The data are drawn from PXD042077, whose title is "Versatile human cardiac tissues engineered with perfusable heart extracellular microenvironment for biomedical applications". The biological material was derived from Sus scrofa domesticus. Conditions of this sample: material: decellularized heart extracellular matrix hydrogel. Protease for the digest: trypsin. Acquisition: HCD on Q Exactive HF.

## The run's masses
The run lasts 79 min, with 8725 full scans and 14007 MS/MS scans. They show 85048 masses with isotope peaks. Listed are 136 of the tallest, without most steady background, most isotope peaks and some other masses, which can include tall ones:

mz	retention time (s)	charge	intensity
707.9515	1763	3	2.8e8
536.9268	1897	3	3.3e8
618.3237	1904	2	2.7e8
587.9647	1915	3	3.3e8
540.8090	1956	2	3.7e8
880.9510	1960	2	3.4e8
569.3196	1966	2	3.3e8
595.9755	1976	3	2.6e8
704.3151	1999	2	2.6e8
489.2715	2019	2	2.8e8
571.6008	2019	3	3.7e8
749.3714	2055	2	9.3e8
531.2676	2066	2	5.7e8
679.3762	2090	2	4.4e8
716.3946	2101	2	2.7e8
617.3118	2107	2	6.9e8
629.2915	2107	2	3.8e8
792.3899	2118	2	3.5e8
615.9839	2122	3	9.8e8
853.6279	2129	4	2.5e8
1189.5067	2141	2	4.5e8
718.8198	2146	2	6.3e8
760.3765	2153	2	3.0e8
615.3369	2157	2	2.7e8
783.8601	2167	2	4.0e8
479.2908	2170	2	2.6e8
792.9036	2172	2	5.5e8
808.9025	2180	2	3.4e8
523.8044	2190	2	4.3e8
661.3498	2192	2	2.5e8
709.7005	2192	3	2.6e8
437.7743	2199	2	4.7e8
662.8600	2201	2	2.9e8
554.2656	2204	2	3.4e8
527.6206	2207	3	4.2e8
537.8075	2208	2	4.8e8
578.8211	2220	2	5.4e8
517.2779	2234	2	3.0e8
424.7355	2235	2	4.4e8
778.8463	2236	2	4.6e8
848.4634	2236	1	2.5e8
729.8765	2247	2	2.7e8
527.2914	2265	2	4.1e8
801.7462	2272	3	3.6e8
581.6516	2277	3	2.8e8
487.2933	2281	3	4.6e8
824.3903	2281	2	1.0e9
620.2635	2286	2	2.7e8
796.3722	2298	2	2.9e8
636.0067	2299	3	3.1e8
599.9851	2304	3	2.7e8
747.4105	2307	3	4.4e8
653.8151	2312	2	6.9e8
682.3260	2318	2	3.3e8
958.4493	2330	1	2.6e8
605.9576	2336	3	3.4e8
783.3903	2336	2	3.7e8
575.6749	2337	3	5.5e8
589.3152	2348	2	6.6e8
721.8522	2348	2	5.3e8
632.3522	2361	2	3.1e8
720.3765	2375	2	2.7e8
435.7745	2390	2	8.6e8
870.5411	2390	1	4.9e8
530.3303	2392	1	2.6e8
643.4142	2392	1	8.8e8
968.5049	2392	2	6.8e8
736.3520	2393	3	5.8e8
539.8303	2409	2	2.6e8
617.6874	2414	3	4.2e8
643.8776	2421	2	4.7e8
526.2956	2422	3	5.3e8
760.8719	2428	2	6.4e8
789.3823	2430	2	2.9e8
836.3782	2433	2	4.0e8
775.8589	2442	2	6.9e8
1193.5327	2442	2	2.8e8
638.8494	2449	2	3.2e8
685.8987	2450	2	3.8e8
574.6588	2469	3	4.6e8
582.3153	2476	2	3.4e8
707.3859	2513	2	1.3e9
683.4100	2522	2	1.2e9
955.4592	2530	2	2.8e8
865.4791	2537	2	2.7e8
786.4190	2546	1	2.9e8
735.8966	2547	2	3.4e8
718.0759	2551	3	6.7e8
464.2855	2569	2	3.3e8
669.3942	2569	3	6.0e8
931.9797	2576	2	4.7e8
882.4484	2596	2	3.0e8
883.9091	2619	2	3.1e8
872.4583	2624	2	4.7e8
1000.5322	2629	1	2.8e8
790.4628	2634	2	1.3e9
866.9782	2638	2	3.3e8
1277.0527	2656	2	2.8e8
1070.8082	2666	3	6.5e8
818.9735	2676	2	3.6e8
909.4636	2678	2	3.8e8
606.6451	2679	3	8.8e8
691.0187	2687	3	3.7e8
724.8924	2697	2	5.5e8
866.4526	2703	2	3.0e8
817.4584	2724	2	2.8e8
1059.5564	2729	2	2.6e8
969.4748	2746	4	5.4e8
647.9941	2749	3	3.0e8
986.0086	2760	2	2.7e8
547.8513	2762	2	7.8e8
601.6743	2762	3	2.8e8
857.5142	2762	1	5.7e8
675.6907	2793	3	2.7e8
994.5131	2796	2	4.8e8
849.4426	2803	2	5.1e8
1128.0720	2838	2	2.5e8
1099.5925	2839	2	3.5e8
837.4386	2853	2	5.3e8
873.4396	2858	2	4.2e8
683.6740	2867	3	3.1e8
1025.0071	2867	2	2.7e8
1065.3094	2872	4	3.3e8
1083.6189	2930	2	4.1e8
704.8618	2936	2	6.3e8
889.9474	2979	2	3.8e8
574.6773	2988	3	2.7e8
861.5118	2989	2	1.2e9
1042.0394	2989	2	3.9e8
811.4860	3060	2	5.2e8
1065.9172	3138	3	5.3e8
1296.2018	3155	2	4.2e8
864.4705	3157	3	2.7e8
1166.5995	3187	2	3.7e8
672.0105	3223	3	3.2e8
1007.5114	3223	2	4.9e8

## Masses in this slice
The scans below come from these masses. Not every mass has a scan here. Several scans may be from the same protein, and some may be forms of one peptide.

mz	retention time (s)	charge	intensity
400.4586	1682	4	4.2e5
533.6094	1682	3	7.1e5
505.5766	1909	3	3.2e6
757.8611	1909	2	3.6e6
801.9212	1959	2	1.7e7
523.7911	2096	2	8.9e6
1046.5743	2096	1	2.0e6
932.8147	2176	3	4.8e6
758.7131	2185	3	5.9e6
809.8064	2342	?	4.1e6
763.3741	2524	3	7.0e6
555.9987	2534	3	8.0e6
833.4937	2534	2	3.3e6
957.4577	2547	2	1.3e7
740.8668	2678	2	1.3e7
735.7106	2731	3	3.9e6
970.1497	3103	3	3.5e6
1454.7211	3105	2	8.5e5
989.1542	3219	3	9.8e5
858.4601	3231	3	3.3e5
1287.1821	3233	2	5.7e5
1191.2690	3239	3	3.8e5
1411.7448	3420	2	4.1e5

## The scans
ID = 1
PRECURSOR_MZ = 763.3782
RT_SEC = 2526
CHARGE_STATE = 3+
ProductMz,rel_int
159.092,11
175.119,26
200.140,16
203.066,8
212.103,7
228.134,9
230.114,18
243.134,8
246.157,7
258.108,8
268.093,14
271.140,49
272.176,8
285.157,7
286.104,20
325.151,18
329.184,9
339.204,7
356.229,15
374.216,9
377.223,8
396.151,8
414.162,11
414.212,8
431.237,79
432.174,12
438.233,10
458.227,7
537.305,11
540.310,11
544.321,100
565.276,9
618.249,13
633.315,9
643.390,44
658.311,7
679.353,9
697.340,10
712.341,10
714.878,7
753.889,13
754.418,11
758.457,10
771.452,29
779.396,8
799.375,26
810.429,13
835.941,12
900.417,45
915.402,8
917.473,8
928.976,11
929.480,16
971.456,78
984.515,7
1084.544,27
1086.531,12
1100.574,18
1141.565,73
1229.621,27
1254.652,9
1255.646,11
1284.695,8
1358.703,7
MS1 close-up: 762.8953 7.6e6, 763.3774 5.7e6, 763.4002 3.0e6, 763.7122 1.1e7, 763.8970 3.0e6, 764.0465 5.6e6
Candidates:
1. DSTQWLEAKEEAEQVLGQAR: 99%
From: Dystrophin (DMD, Q5GN48)
Peak identities: Imm-W at 159.092, y(1) at 175.119, int. AK at 200.140, b(2) at 203.066, int. TQ-H2O at 212.103, int. QV at 228.134, int. TQ at 230.114, int. LE at 243.134, y(2) at 246.157, int. EQ at 258.108, b(3)-H2O at 286.104, int. EAK at 329.184, y(3) at 374.216, b(4)-H2O at 414.162, y(4)-NH3 at 414.212, y(4) at 431.237, b(4) at 432.174, int. EAKE at 458.227, y(5) at 544.321, b(5) at 618.249, y(6) at 643.390, y(12)++ at 679.353, y(13)++ at 714.878, y(7)-NH3 at 754.418, y(7) at 771.452, y(14)++ at 779.396, y(15)++ at 835.941, y(16)++ at 928.976, y(16)++ iso1 at 929.480, y(10) at 1100.574, y(11) at 1229.621

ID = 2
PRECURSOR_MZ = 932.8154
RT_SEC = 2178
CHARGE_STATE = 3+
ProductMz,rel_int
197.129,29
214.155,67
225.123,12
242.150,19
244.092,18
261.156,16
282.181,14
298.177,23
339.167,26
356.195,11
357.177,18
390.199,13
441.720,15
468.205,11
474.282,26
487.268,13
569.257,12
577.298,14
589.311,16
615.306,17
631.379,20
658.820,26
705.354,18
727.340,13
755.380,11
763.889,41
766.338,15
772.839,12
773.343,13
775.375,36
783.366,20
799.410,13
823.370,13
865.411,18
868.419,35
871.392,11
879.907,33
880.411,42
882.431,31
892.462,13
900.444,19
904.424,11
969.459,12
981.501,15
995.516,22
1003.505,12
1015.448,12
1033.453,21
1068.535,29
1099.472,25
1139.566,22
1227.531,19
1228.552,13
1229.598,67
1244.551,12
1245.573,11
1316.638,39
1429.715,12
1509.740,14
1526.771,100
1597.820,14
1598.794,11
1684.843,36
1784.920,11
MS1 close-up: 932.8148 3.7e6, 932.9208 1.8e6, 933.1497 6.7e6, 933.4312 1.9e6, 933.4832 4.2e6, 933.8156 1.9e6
Candidates:
1. QLNETGGTVLVSAPISPEEQDKIENK: 99%
From: Dystrophin (DMD, Q5GN48)
Peak identities: a(2) at 214.155, b(2)-NH3 at 225.123, b(2) at 242.150, int. NE at 244.092, y(2) at 261.156, int. API at 282.181, int. PIS at 298.177, b(3)-NH3 at 339.167, b(3) at 356.195, int. LNE at 357.177, y(3) at 390.199, b(4)-NH3 at 468.205, b(5)-NH3 at 569.257, y(10)++ at 615.306, y(5) at 631.379, y(11)++ at 658.820, y(13)-NH3++ at 755.380, y(13)++ at 763.889, b(8)-H2O at 783.366, y(14)++ at 799.410, b(9)-H2O at 882.431, y(16)++ at 892.462, b(9) at 900.444, b(10)-H2O at 995.516, y(8) at 1003.505, y(10) at 1229.598, y(11) at 1316.638, y(12) at 1429.715, y(13)-NH3 at 1509.740, y(13) at 1526.771, y(14) at 1597.820, y(15) at 1684.843

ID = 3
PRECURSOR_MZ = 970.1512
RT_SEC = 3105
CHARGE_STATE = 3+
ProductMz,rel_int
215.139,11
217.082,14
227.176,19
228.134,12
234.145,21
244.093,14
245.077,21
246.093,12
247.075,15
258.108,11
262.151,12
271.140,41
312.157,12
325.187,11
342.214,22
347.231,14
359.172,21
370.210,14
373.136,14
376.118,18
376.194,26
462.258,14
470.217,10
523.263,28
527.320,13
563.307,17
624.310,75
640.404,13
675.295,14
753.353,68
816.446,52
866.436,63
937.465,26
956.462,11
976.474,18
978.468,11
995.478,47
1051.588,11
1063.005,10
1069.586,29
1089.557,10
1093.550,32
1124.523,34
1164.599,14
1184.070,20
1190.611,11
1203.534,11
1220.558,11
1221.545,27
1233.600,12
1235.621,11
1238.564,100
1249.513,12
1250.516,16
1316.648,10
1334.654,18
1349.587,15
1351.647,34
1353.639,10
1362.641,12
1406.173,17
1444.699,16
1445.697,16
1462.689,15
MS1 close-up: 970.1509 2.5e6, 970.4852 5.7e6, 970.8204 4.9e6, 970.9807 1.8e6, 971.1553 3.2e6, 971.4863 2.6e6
Candidates:
1. ILAQTLTDGGVMDELINEELETFNSR: 99%
From: Dystrophin (DMD, Q5GN48)
Peak identities: int. TL at 215.139, int. TD at 217.082, b(2) at 227.176, int. IN at 228.134, int. NE at 244.093, int. DE at 245.077, int. MD at 247.075, y(2) at 262.151, int. NEE at 373.136, int. MDE at 376.118, y(3) at 376.194, y(4) at 523.263, b(5) at 527.320, y(5) at 624.310, b(6) at 640.404, y(6) at 753.353, y(7) at 866.436, y(8) at 995.478, b(11) at 1069.586, y(9) at 1124.523, y(10)-H2O at 1220.558, y(10)-NH3 at 1221.545, y(10) at 1238.564, y(11) at 1351.647, b(14) at 1444.699, b(14) iso1 at 1445.697
Probably mixed in: VGNVQELSELSEQVLETLHDAMHETLC(cam)PGVTDISK, charge 4, m/z 970.48; its peaks: y(2) at 234.145, b(3) at 271.140, y(3) at 347.231, b(4) at 370.210, y(4) at 462.258, y(5) at 563.307, y(8) at 816.446, b(9) at 956.462, y(9) at 976.474, y(10) at 1089.557, y(11) at 1190.611

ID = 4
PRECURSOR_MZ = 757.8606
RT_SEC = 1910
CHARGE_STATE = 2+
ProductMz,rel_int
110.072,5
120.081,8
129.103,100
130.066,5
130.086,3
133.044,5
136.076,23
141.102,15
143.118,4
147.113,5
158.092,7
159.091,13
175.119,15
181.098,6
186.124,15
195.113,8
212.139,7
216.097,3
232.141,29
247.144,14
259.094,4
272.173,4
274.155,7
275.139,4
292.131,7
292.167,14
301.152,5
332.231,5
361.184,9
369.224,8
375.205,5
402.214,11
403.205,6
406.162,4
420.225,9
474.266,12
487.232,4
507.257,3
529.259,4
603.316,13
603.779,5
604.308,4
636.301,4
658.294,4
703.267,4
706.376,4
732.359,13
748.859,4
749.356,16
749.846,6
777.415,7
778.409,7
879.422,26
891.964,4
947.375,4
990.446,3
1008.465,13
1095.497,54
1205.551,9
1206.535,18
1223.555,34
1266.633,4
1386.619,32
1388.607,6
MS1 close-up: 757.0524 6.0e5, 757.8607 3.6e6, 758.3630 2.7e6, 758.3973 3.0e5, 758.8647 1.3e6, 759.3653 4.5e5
Candidates:
1. KYQSEFEEIEGR: 99%
From: Dystrophin (DMD, Q5GN48)
Peak identities: Imm-F at 120.081, Imm-Y at 136.076, y(1)-NH3 at 158.092, y(1) at 175.119, int. QS at 216.097, y(2) at 232.141, int. EE at 259.094, b(2)-H2O at 274.155, b(2)-NH3 at 275.139, int. YQ at 292.131, b(2) at 292.167, y(3) at 361.184, b(3)-H2O at 402.214, int. EFE at 406.162, b(3) at 420.225, y(4) at 474.266, b(4) at 507.257, y(5) at 603.316, b(5) at 636.301, y(6) at 732.359, precursor-H2O++ at 748.859, y(7) at 879.422, y(8)-H2O at 990.446, y(8) at 1008.465, y(9) at 1095.497, y(10)-H2O at 1205.551, y(10)-NH3 at 1206.535, y(10) at 1223.555, y(11) at 1386.619
Probably mixed in: HRMDAC(cam)C(cam)C(cam)SVGAAWGTEEC(cam)EEC(cam)PPR, charge 4, m/z 757.05; its peaks: y(2) at 272.173, y(3) at 369.224, y(4) at 529.259, y(5) at 658.294, y(7) at 947.375

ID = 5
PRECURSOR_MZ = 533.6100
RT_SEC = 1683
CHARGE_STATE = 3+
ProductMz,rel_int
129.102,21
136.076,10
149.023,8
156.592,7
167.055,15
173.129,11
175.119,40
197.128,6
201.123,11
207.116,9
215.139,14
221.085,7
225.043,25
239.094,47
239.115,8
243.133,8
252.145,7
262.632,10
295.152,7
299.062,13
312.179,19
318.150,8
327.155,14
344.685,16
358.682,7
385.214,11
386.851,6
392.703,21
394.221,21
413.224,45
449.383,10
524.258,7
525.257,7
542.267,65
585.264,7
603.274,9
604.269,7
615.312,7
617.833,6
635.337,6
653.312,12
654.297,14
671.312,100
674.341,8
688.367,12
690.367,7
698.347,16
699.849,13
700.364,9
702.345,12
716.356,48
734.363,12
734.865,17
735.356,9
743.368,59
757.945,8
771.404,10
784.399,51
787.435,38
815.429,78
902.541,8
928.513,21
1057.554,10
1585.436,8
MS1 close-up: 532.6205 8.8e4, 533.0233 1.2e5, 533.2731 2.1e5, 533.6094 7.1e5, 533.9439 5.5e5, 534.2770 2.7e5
Candidates:
1. LSERETVLEETHR: 99%
From: Dystrophin (DMD, Q5GN48)
Peak identities: y(2)++ at 156.592, a(2) at 173.129, y(1) at 175.119, b(2) at 201.123, y(3)++ at 207.116, int. LE-CO at 215.139, int. TH at 239.115, int. LE at 243.133, y(4)-H2O++ at 262.632, y(2)-NH3 at 295.152, y(2) at 312.179, y(5)-H2O++ at 327.155, b(6)++ at 358.682, y(6)++ at 392.703, y(3) at 413.224, y(4)-H2O at 524.258, y(4) at 542.267, b(5) at 615.312, y(10)++ at 635.337, y(5)-H2O at 653.312, y(5)-NH3 at 654.297, y(5) at 671.312, a(6) at 688.367, b(6)-H2O at 698.347, y(11)++ at 699.849, b(6) at 716.356, y(12)-H2O++ at 734.363, y(12)-NH3++ at 734.865, y(12)++ at 743.368, y(6) at 784.399, a(7) at 787.435, b(7) at 815.429, b(8) at 928.513, b(9) at 1057.554

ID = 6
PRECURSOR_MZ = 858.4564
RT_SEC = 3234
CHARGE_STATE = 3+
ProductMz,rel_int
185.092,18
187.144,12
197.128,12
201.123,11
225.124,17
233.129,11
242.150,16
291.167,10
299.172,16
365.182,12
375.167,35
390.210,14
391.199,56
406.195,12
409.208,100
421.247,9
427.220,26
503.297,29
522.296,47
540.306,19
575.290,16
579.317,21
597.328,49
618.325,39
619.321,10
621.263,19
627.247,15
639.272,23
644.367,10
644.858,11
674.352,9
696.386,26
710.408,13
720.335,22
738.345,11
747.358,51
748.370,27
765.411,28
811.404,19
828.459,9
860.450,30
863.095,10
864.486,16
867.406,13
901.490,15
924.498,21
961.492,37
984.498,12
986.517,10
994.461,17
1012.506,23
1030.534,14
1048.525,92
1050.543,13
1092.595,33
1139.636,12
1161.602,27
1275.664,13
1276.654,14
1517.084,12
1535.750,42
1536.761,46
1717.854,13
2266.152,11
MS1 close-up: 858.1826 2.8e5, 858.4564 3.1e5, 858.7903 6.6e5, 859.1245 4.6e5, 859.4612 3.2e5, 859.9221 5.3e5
Candidates:
1. (pyro)-QLTTLGIQLSPYNLSTLEDLNTR: 99%
From: Dystrophin (DMD, Q5GN48)
Peak identities: int. SP at 185.092, a(2) at 197.128, int. LS at 201.123, b(2) at 225.124, int. IQ at 242.150, int. GIQ at 299.172, y(6)-H2O++ at 365.182, int. PYN at 375.167, y(3) at 390.210, int. YNL at 391.199, b(4)-H2O at 409.208, b(4) at 427.220, y(4) at 503.297, b(5)-H2O at 522.296, b(5) at 540.306, b(6)-H2O at 579.317, b(6) at 597.328, y(5) at 618.325, b(7) at 710.408, y(6) at 747.358, y(7) at 860.450, y(8) at 961.492, y(9)-H2O at 1030.534, y(9) at 1048.525, y(10) at 1161.602, y(11) at 1275.664, y(13) at 1535.750, y(13) iso1 at 1536.761, y(15)-H2O at 1717.854

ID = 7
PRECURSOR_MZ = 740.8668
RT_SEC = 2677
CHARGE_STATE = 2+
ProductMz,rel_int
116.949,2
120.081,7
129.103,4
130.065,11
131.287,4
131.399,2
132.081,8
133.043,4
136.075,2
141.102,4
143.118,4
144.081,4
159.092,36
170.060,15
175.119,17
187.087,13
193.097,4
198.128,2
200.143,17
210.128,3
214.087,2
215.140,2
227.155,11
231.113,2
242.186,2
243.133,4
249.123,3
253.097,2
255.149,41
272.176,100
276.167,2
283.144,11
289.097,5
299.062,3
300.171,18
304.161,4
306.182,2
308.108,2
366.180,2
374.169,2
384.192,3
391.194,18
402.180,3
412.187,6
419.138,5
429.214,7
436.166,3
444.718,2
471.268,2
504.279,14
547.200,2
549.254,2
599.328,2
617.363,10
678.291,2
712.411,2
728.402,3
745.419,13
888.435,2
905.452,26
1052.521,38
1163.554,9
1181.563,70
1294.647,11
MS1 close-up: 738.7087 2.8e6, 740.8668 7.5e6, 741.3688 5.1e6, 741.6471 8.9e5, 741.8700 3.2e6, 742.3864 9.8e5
Candidates:
1. WIEFC(cam)QLLSER: 99%
From: Dystrophin (DMD, Q5GN48)
Peak identities: Imm-F at 120.081, Imm-C(cam) at 133.043, Imm-W at 159.092, y(1) at 175.119, int. IE-CO at 215.140, int. IE at 243.133, a(2) at 272.176, int. C(cam)Q at 289.097, b(2) at 300.171, y(2) at 304.161, int. FC(cam) at 308.108, y(3)-NH3 at 374.169, y(3) at 391.194, int. C(cam)QL at 402.180, b(3) at 429.214, int. FC(cam)Q at 436.166, y(7)-NH3++ at 444.718, y(4) at 504.279, int. FC(cam)QL at 549.254, y(5) at 617.363, y(6)-NH3 at 728.402, y(6) at 745.419, y(7) at 905.452, y(8) at 1052.521, y(9)-H2O at 1163.554, y(9) at 1181.563, y(10) at 1294.647

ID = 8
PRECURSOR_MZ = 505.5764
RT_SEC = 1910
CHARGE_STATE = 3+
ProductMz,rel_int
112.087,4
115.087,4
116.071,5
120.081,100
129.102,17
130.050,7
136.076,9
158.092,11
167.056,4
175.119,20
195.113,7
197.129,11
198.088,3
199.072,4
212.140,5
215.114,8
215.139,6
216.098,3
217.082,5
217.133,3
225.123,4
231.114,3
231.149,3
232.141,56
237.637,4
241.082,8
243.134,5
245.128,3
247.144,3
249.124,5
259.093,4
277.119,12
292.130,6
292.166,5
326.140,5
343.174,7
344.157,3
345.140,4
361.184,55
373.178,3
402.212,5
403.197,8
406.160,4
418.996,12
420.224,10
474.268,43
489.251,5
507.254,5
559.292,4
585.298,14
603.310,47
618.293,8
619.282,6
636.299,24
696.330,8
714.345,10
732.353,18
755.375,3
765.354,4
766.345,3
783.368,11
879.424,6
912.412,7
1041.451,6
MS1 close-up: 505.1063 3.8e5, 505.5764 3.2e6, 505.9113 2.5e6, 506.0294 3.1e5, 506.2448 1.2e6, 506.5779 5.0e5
Same neutral mass as scan 4, at another charge and at about the same time. The peaks in common include that scan's b(5), y(1), y(2), y(3), y(4), y(5), y(6) and y(7).
Candidates:
1. KYQSEFEEIEGR: 99%
From: Dystrophin (DMD, Q5GN48)
Peak identities: Imm-R-NH3 at 112.087, Imm-F at 120.081, Imm-Y at 136.076, y(1)-NH3 at 158.092, y(1) at 175.119, int. QS-H2O at 198.088, int. SE-H2O at 199.072, y(2)-NH3 at 215.114, int. EI-CO at 215.139, int. QS at 216.098, int. SE at 217.082, int. EI-H2O at 225.123, y(2) at 232.141, y(4)++ at 237.637, int. EE-H2O at 241.082, int. EI at 243.134, b(4)-H2O++ at 245.128, int. EF-CO at 249.124, int. EE at 259.093, int. EF at 277.119, int. YQ at 292.130, b(2) at 292.166, y(3)-H2O at 343.174, y(3)-NH3 at 344.157, int. QSE at 345.140, y(3) at 361.184, b(3)-H2O at 402.212, b(3)-NH3 at 403.197, int. EFE at 406.160, b(3) at 420.224, y(4) at 474.268, b(4)-H2O at 489.251, b(4) at 507.254, y(5)-H2O at 585.298, y(5) at 603.310, b(5)-H2O at 618.293, b(5) at 636.299, y(6)-H2O at 714.345, y(6) at 732.353, a(6) at 755.375, b(6)-H2O at 765.354, b(6)-NH3 at 766.345, b(6) at 783.368, y(7) at 879.424, b(7) at 912.412, b(8) at 1041.451

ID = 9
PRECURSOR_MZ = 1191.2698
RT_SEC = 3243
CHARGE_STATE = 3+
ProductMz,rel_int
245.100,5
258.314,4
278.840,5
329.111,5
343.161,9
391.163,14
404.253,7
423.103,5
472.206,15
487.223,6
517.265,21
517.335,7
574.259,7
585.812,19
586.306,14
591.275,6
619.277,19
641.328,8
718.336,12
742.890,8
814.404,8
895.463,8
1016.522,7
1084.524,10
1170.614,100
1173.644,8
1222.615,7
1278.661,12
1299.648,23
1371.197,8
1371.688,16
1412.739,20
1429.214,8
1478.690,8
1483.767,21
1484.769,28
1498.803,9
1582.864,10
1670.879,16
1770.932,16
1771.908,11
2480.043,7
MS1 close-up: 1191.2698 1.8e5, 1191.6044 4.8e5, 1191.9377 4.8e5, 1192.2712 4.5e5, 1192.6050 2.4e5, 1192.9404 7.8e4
Candidates:
1. DLNEFVLWLEEADNITSVALEPGNEQQLKEK: 90%
From: Dystrophin (DMD, Q5GN48)
Peak identities: b(3) at 343.161, int. NEF at 391.163, y(3) at 404.253, b(4) at 472.206, y(4) at 517.335, y(10)++ at 585.812, a(5) at 591.275, b(5) at 619.277, y(11)-H2O++ at 641.328, b(6) at 718.336, b(7)-NH3 at 814.404, y(8) at 1016.522, y(10) at 1170.614, y(11) at 1299.648, y(24)++ at 1371.197, y(24)++ iso1 at 1371.688, y(12) at 1412.739, y(13) at 1483.767, y(13) iso1 at 1484.769, y(14) at 1582.864, y(16) at 1770.932

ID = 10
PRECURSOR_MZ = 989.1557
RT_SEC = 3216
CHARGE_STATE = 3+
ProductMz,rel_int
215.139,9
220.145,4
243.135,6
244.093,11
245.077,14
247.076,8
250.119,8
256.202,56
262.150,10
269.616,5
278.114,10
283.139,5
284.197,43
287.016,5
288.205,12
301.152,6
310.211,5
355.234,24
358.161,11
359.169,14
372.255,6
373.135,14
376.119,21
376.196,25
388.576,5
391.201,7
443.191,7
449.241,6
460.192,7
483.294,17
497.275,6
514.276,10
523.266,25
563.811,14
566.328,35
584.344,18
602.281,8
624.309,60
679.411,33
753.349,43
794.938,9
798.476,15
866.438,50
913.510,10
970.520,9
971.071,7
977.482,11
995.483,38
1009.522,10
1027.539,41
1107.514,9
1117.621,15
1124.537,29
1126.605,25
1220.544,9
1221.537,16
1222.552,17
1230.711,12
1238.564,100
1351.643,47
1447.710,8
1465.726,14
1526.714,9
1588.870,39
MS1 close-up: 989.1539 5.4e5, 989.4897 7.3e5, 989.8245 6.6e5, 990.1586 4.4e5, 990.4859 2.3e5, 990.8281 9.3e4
Against scan 3, this peptide measures about 57.01 Da heavier. Shared peaks include scan 3's y(4), y(5), y(6), y(7), y(8), y(9), y(10) and y(11). Moved by the same mass: scan 3's b(2) to 284.197, b(5) to 584.344, b(11) to 1126.605.
Candidates:
1. (cam)-ILAQTLTDGGVMDELINEELETFNSR: 75%
From: Dystrophin (DMD, Q5GN48), if the peptide is right
Peak identities: int. TL at 215.139, int. EL at 243.135, int. NE at 244.093, int. DE at 245.077, int. MD at 247.076, a(2) at 256.202, y(2) at 262.150, int. AQT-H2O at 283.139, b(2) at 284.197, int. AQT at 301.152, b(3) at 355.234, int. DEL at 358.161, y(3)-NH3 at 359.169, int. NEE at 373.135, int. MDE at 376.119, y(3) at 376.196, b(4) at 483.294, y(4) at 523.266, b(5)-H2O at 566.328, b(5) at 584.344, y(5) at 624.309, b(6)-H2O at 679.411, y(6) at 753.349, b(7) at 798.476, y(7) at 866.438, b(8) at 913.510, b(9) at 970.520, y(8)-H2O at 977.482, y(8) at 995.483, b(10)-H2O at 1009.522, b(10) at 1027.539, y(9)-NH3 at 1107.514, y(9) at 1124.537, b(11) at 1126.605, y(10)-H2O at 1220.544, y(10)-NH3 at 1221.537, y(10) at 1238.564, y(11) at 1351.643, y(12)-NH3 at 1447.710

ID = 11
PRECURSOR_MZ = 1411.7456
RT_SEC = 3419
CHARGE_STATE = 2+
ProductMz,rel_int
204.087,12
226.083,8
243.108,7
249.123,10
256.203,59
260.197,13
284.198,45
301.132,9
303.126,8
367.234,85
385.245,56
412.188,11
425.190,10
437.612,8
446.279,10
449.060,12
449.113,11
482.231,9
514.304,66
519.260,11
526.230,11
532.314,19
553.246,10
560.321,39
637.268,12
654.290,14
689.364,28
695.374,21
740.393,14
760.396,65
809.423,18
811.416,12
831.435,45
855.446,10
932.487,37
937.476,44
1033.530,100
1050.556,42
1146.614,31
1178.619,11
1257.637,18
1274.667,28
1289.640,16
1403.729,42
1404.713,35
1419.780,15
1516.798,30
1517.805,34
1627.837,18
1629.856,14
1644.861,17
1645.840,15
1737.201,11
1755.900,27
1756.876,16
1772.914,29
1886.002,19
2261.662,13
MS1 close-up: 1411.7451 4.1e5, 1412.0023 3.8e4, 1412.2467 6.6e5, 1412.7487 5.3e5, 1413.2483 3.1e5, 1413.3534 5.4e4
Candidates:
1. (cam)-IITFYNQLQQLEQITTAAENWLK: 75%
From: Dystrophin (DMD, Q5GN48), if the peptide is right
Peak identities: int. NQ at 243.108, int. TF at 249.123, a(2) at 256.203, y(2) at 260.197, b(2) at 284.198, int. NW at 301.132, b(3)-H2O at 367.234, b(3) at 385.245, int. TFY at 412.188, y(3) at 446.279, b(4)-H2O at 514.304, int. YNQL at 519.260, int. TFYN at 526.230, b(4) at 532.314, y(4) at 560.321, y(5) at 689.364, b(5) at 695.374, y(6) at 760.396, b(6) at 809.423, y(7) at 831.435, y(8) at 932.487, b(7) at 937.476, y(9) at 1033.530, b(8) at 1050.556, y(10) at 1146.614, b(9) at 1178.619, y(11)-NH3 at 1257.637, y(11) at 1274.667, b(10)-NH3 at 1289.640, y(12) at 1403.729, b(11) at 1419.780, y(13) at 1516.798, y(13) iso1 at 1517.805, y(14)-NH3 at 1627.837, y(14) at 1644.861, y(15)-NH3 at 1755.900, y(15) at 1772.914, y(16) at 1886.002

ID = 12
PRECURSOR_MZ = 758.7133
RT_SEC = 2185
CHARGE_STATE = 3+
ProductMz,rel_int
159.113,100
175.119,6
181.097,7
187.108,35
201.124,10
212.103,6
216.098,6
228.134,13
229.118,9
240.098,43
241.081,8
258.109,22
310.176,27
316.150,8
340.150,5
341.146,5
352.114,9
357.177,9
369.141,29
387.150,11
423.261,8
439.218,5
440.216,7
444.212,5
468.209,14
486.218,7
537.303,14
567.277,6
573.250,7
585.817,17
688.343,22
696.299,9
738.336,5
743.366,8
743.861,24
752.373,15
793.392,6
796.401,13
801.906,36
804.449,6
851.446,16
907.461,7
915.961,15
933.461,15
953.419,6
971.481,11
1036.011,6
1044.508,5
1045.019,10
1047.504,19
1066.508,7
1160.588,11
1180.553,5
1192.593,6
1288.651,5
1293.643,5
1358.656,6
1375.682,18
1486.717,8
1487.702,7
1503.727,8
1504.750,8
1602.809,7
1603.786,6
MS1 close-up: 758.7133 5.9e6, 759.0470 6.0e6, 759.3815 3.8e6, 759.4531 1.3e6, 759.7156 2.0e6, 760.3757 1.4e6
Candidates:
1. SVEQEVVQSQLNHC(cam)VNLYK: 99%
From: Dystrophin (DMD, Q5GN48)
Peak identities: a(2) at 159.113, b(2) at 187.108, int. VE-CO at 201.124, int. QS at 216.098, int. VQ at 228.134, int. VE at 229.118, int. EQ-H2O at 240.098, int. EQ at 258.109, y(2) at 310.176, b(3) at 316.150, int. VEQ at 357.177, int. EQE-H2O at 369.141, int. EQE at 387.150, y(3) at 423.261, b(4) at 444.212, int. VEQE at 486.218, y(4) at 537.303, b(5) at 573.250, y(11)++ at 688.343, y(12)-H2O++ at 743.366, y(12)-NH3++ at 743.861, y(12)++ at 752.373, y(13)-NH3++ at 793.392, y(6) at 796.401, y(13)++ at 801.906, y(14)++ at 851.446, y(15)++ at 915.961, y(7) at 933.461, y(16)-NH3++ at 971.481, y(17)++ at 1044.508, y(17)++ iso1 at 1045.019, y(8) at 1047.504, y(9) at 1160.588, y(10) at 1288.651, y(11)-NH3 at 1358.656, y(11) at 1375.682, y(12)-NH3 at 1486.717, y(12) at 1503.727, y(13) at 1602.809

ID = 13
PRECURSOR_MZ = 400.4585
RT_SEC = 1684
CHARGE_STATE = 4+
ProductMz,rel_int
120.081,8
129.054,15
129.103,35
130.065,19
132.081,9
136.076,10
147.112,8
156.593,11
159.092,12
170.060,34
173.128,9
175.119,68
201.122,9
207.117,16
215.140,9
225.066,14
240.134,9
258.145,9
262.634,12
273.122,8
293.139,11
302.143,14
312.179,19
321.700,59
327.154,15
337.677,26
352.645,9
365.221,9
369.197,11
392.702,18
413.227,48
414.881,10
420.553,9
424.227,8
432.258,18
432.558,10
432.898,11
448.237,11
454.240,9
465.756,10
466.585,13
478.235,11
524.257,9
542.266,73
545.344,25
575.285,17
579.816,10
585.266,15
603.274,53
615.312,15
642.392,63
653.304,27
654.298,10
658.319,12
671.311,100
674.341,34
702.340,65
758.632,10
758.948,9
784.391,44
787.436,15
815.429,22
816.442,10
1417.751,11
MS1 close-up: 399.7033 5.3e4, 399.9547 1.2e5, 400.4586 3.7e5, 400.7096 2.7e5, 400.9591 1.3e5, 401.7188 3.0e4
The same neutral mass as scan 5, at another charge and at about the same time. Shared peaks include that scan's y(2), y(2)++, y(3), y(3)++, y(4), y(5), y(6) and y(6)++.
Candidates:
1. LSERETVLEETHR: 99%
From: Dystrophin (DMD, Q5GN48)
Peak identities: y(2)++ at 156.593, a(2) at 173.128, y(1) at 175.119, b(2) at 201.122, y(3)++ at 207.117, y(4)-H2O++ at 262.634, y(2) at 312.179, y(5)-H2O++ at 327.154, y(6)++ at 392.702, y(3) at 413.227, y(4)-H2O at 524.257, y(4) at 542.266, b(5) at 615.312, y(5)-H2O at 653.304, y(5) at 671.311, y(6) at 784.391, a(7) at 787.436, b(7) at 815.429

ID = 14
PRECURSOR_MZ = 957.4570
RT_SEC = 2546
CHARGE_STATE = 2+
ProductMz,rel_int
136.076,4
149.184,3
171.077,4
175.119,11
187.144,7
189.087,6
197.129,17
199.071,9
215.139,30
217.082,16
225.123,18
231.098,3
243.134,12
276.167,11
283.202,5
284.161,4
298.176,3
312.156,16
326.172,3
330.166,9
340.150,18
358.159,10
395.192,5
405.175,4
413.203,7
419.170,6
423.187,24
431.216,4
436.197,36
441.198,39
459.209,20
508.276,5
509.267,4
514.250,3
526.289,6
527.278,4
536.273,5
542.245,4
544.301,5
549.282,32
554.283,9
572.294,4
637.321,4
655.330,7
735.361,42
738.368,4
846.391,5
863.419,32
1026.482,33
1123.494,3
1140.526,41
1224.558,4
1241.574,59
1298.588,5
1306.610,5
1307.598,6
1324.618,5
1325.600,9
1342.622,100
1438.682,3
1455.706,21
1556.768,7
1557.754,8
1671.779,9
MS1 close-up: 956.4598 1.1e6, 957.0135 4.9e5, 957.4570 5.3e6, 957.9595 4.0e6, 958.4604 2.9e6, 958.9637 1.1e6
Candidates:
1. ELDTLTTNYQWLC(cam)TR: 99%
From: Dystrophin (DMD, Q5GN48)
Peak identities: Imm-Y at 136.076, y(1) at 175.119, int. DT-CO at 189.087, int. DT-H2O at 199.071, a(2) at 215.139, int. DT at 217.082, b(2)-H2O at 225.123, b(2) at 243.134, y(2) at 276.167, a(3) at 330.166, b(3)-H2O at 340.150, b(3) at 358.159, y(3)-NH3 at 419.170, a(4) at 431.216, y(3) at 436.197, b(4)-H2O at 441.198, b(4) at 459.209, a(5) at 544.301, y(4) at 549.282, b(5)-H2O at 554.283, b(5) at 572.294, b(6)-H2O at 655.330, y(5) at 735.361, y(6)-NH3 at 846.391, y(6) at 863.419, y(7) at 1026.482, y(8)-NH3 at 1123.494, y(8) at 1140.526, y(9)-NH3 at 1224.558, y(9) at 1241.574, y(10)-H2O at 1324.618, y(10)-NH3 at 1325.600, y(10) at 1342.622, y(11)-NH3 at 1438.682, y(11) at 1455.706, y(13) at 1671.779

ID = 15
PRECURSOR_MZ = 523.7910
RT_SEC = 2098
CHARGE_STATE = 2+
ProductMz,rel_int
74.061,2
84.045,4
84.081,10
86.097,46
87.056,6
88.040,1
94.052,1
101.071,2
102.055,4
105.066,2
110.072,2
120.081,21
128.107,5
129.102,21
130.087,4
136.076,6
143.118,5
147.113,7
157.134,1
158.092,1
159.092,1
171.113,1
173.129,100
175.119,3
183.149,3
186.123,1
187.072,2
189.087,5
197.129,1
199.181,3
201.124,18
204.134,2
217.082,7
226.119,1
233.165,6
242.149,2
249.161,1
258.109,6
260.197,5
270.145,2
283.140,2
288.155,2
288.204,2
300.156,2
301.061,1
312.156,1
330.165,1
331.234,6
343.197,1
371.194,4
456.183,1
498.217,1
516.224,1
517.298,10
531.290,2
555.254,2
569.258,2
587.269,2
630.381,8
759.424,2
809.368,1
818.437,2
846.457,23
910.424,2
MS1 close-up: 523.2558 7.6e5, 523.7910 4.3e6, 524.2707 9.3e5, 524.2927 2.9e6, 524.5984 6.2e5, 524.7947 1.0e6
Candidates:
1. SISEIGEALK: 99%
From: Dystrophin (DMD, Q5GN48)
Peak identities: Imm-E-H2O at 84.045, Imm-K-NH3 at 84.081, Imm-L/I at 86.097, Imm-E at 102.055, y(1)-H2O at 129.102, y(1)-NH3 at 130.087, int. IG-CO at 143.118, y(1) at 147.113, int. IG at 171.113, a(2) at 173.129, int. GE at 187.072, int. SE-CO at 189.087, b(2) at 201.124, int. SE at 217.082, int. GEA at 258.109, y(2) at 260.197, b(3)-H2O at 270.145, b(3) at 288.155, int. EIG at 300.156, int. ISE-H2O at 312.156, int. ISE at 330.165, y(3) at 331.234, int. IGEA at 371.194, y(5) at 517.298, y(6) at 630.381, y(7) at 759.424, y(8) at 846.457

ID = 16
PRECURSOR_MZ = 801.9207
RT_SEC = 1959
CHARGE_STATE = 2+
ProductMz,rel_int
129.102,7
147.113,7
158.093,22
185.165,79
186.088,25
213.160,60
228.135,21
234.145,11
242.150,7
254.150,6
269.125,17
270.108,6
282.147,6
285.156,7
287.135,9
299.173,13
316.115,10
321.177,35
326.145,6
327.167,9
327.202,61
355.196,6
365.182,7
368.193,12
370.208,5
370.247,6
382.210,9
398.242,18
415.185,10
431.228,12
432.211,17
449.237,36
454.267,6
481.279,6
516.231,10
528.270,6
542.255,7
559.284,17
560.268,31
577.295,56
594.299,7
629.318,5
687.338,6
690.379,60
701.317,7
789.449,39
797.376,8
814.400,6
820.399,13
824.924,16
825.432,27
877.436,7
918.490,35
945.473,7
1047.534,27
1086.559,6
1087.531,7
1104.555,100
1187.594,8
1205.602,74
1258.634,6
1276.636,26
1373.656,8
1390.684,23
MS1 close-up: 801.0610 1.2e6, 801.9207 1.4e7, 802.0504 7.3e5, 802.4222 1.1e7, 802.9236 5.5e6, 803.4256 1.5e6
Candidates:
1. VLNATGEEVIQQSSK: 99%
From: Dystrophin (DMD, Q5GN48)
Peak identities: y(1)-H2O at 129.102, y(1) at 147.113, int. NA-CO at 158.093, a(2) at 185.165, int. NA at 186.088, b(2) at 213.160, int. LN at 228.135, y(2) at 234.145, int. IQ at 242.150, int. NAT-H2O at 269.125, int. NAT at 287.135, int. LNA at 299.173, int. GEE at 316.115, y(3) at 321.177, b(3) at 327.202, int. IQQ at 370.208, a(4) at 370.247, b(4) at 398.242, int. GEEV at 415.185, y(4)-H2O at 431.228, y(4)-NH3 at 432.211, y(4) at 449.237, b(5)-H2O at 481.279, y(5)-H2O at 559.284, y(5)-NH3 at 560.268, y(5) at 577.295, y(11)-H2O++ at 594.299, y(13)-NH3++ at 687.338, y(6) at 690.379, y(7) at 789.449, b(8)-NH3 at 797.376, b(8) at 814.400, y(8) at 918.490, y(9) at 1047.534, y(10)-NH3 at 1087.531, y(10) at 1104.555, y(11)-H2O at 1187.594, y(11) at 1205.602, y(12)-H2O at 1258.634, y(12) at 1276.636, y(13)-NH3 at 1373.656, y(13) at 1390.684

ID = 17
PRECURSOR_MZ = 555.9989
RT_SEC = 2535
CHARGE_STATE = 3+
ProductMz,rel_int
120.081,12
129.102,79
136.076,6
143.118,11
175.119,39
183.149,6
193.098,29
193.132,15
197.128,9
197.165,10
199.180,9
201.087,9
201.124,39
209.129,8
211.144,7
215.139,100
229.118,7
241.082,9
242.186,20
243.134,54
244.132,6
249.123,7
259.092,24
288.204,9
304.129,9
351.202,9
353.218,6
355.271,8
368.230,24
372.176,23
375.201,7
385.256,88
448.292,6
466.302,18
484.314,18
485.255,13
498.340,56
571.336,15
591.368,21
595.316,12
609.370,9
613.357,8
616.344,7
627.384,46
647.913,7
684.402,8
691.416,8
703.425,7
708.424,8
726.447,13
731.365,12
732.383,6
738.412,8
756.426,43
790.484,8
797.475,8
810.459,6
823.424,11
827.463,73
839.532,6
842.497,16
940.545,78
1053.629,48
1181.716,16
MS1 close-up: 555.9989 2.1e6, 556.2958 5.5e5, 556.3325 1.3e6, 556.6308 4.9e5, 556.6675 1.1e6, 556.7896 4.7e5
Candidates:
1. LEEIKLLAEELPLR: 99%
From: Dystrophin (DMD, Q5GN48)
Peak identities: y(1) at 175.119, int. LP-CO at 183.149, y(3)++ at 193.132, int. AE at 201.087, int. LP at 211.144, a(2) at 215.139, int. EE-H2O at 241.082, int. IK at 242.186, b(2) at 243.134, int. EE at 259.092, y(2) at 288.204, int. IKL at 355.271, y(3)-NH3 at 368.230, b(3) at 372.176, y(3) at 385.256, int. EIKL at 484.314, b(4) at 485.255, y(4) at 498.340, y(10)++ at 591.368, y(5)-H2O at 609.370, b(5) at 613.357, y(5) at 627.384, y(11)++ at 647.913, y(12)-H2O++ at 703.425, b(6)-H2O at 708.424, b(6) at 726.447, y(6)-H2O at 738.412, y(6) at 756.426, y(7) at 827.463, b(7) at 839.532, y(8) at 940.545, y(9) at 1053.629, y(10) at 1181.716

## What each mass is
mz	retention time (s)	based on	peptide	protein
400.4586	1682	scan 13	LSERETVLEETHR	DMD
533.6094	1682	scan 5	LSERETVLEETHR	DMD
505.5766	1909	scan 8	KYQSEFEEIEGR	DMD
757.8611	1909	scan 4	KYQSEFEEIEGR	DMD
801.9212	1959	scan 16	VLNATGEEVIQQSSK	DMD
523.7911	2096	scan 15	SISEIGEALK	DMD
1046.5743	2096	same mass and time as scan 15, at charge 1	SISEIGEALK	DMD
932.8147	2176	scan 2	QLNETGGTVLVSAPISPEEQDKIENK	DMD
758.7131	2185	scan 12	SVEQEVVQSQLNHC(cam)VNLYK	DMD
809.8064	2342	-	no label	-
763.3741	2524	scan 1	DSTQWLEAKEEAEQVLGQAR	DMD
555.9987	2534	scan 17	LEEIKLLAEELPLR	DMD
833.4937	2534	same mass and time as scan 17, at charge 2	LEEIKLLAEELPLR	DMD
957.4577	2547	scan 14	ELDTLTTNYQWLC(cam)TR	DMD
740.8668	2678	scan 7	WIEFC(cam)QLLSER	DMD
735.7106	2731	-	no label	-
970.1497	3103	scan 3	ILAQTLTDGGVMDELINEELETFNSR	DMD
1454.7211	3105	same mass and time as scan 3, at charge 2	ILAQTLTDGGVMDELINEELETFNSR	DMD
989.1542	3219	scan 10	(cam)-ILAQTLTDGGVMDELINEELETFNSR (uncertain)	DMD, if the peptide is right
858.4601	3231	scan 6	(pyro)-QLTTLGIQLSPYNLSTLEDLNTR	DMD
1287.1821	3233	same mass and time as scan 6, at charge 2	(pyro)-QLTTLGIQLSPYNLSTLEDLNTR	DMD
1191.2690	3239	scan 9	DLNEFVLWLEEADNITSVALEPGNEQQLKEK	DMD
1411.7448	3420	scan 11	(cam)-IITFYNQLQQLEQITTAAENWLK (uncertain)	DMD, if the peptide is right

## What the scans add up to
- Scans 1, 2, 3, 4, 5, 6, 7, 8, 9, 12, 13, 14, 15, 16 and 17: 13 peptides of Dystrophin (DMD, Q5GN48). These scans cover residues 808-818, 1013-1024, 1235-1249, 1321-1346, 1488-1506, 1626-1635, 2157-2171, 2215-2259, 2265-2290, 2570-2589, 2666-2678 and 2990-3012 of its 3674 residues. Scans 10 and 11 may belong here too.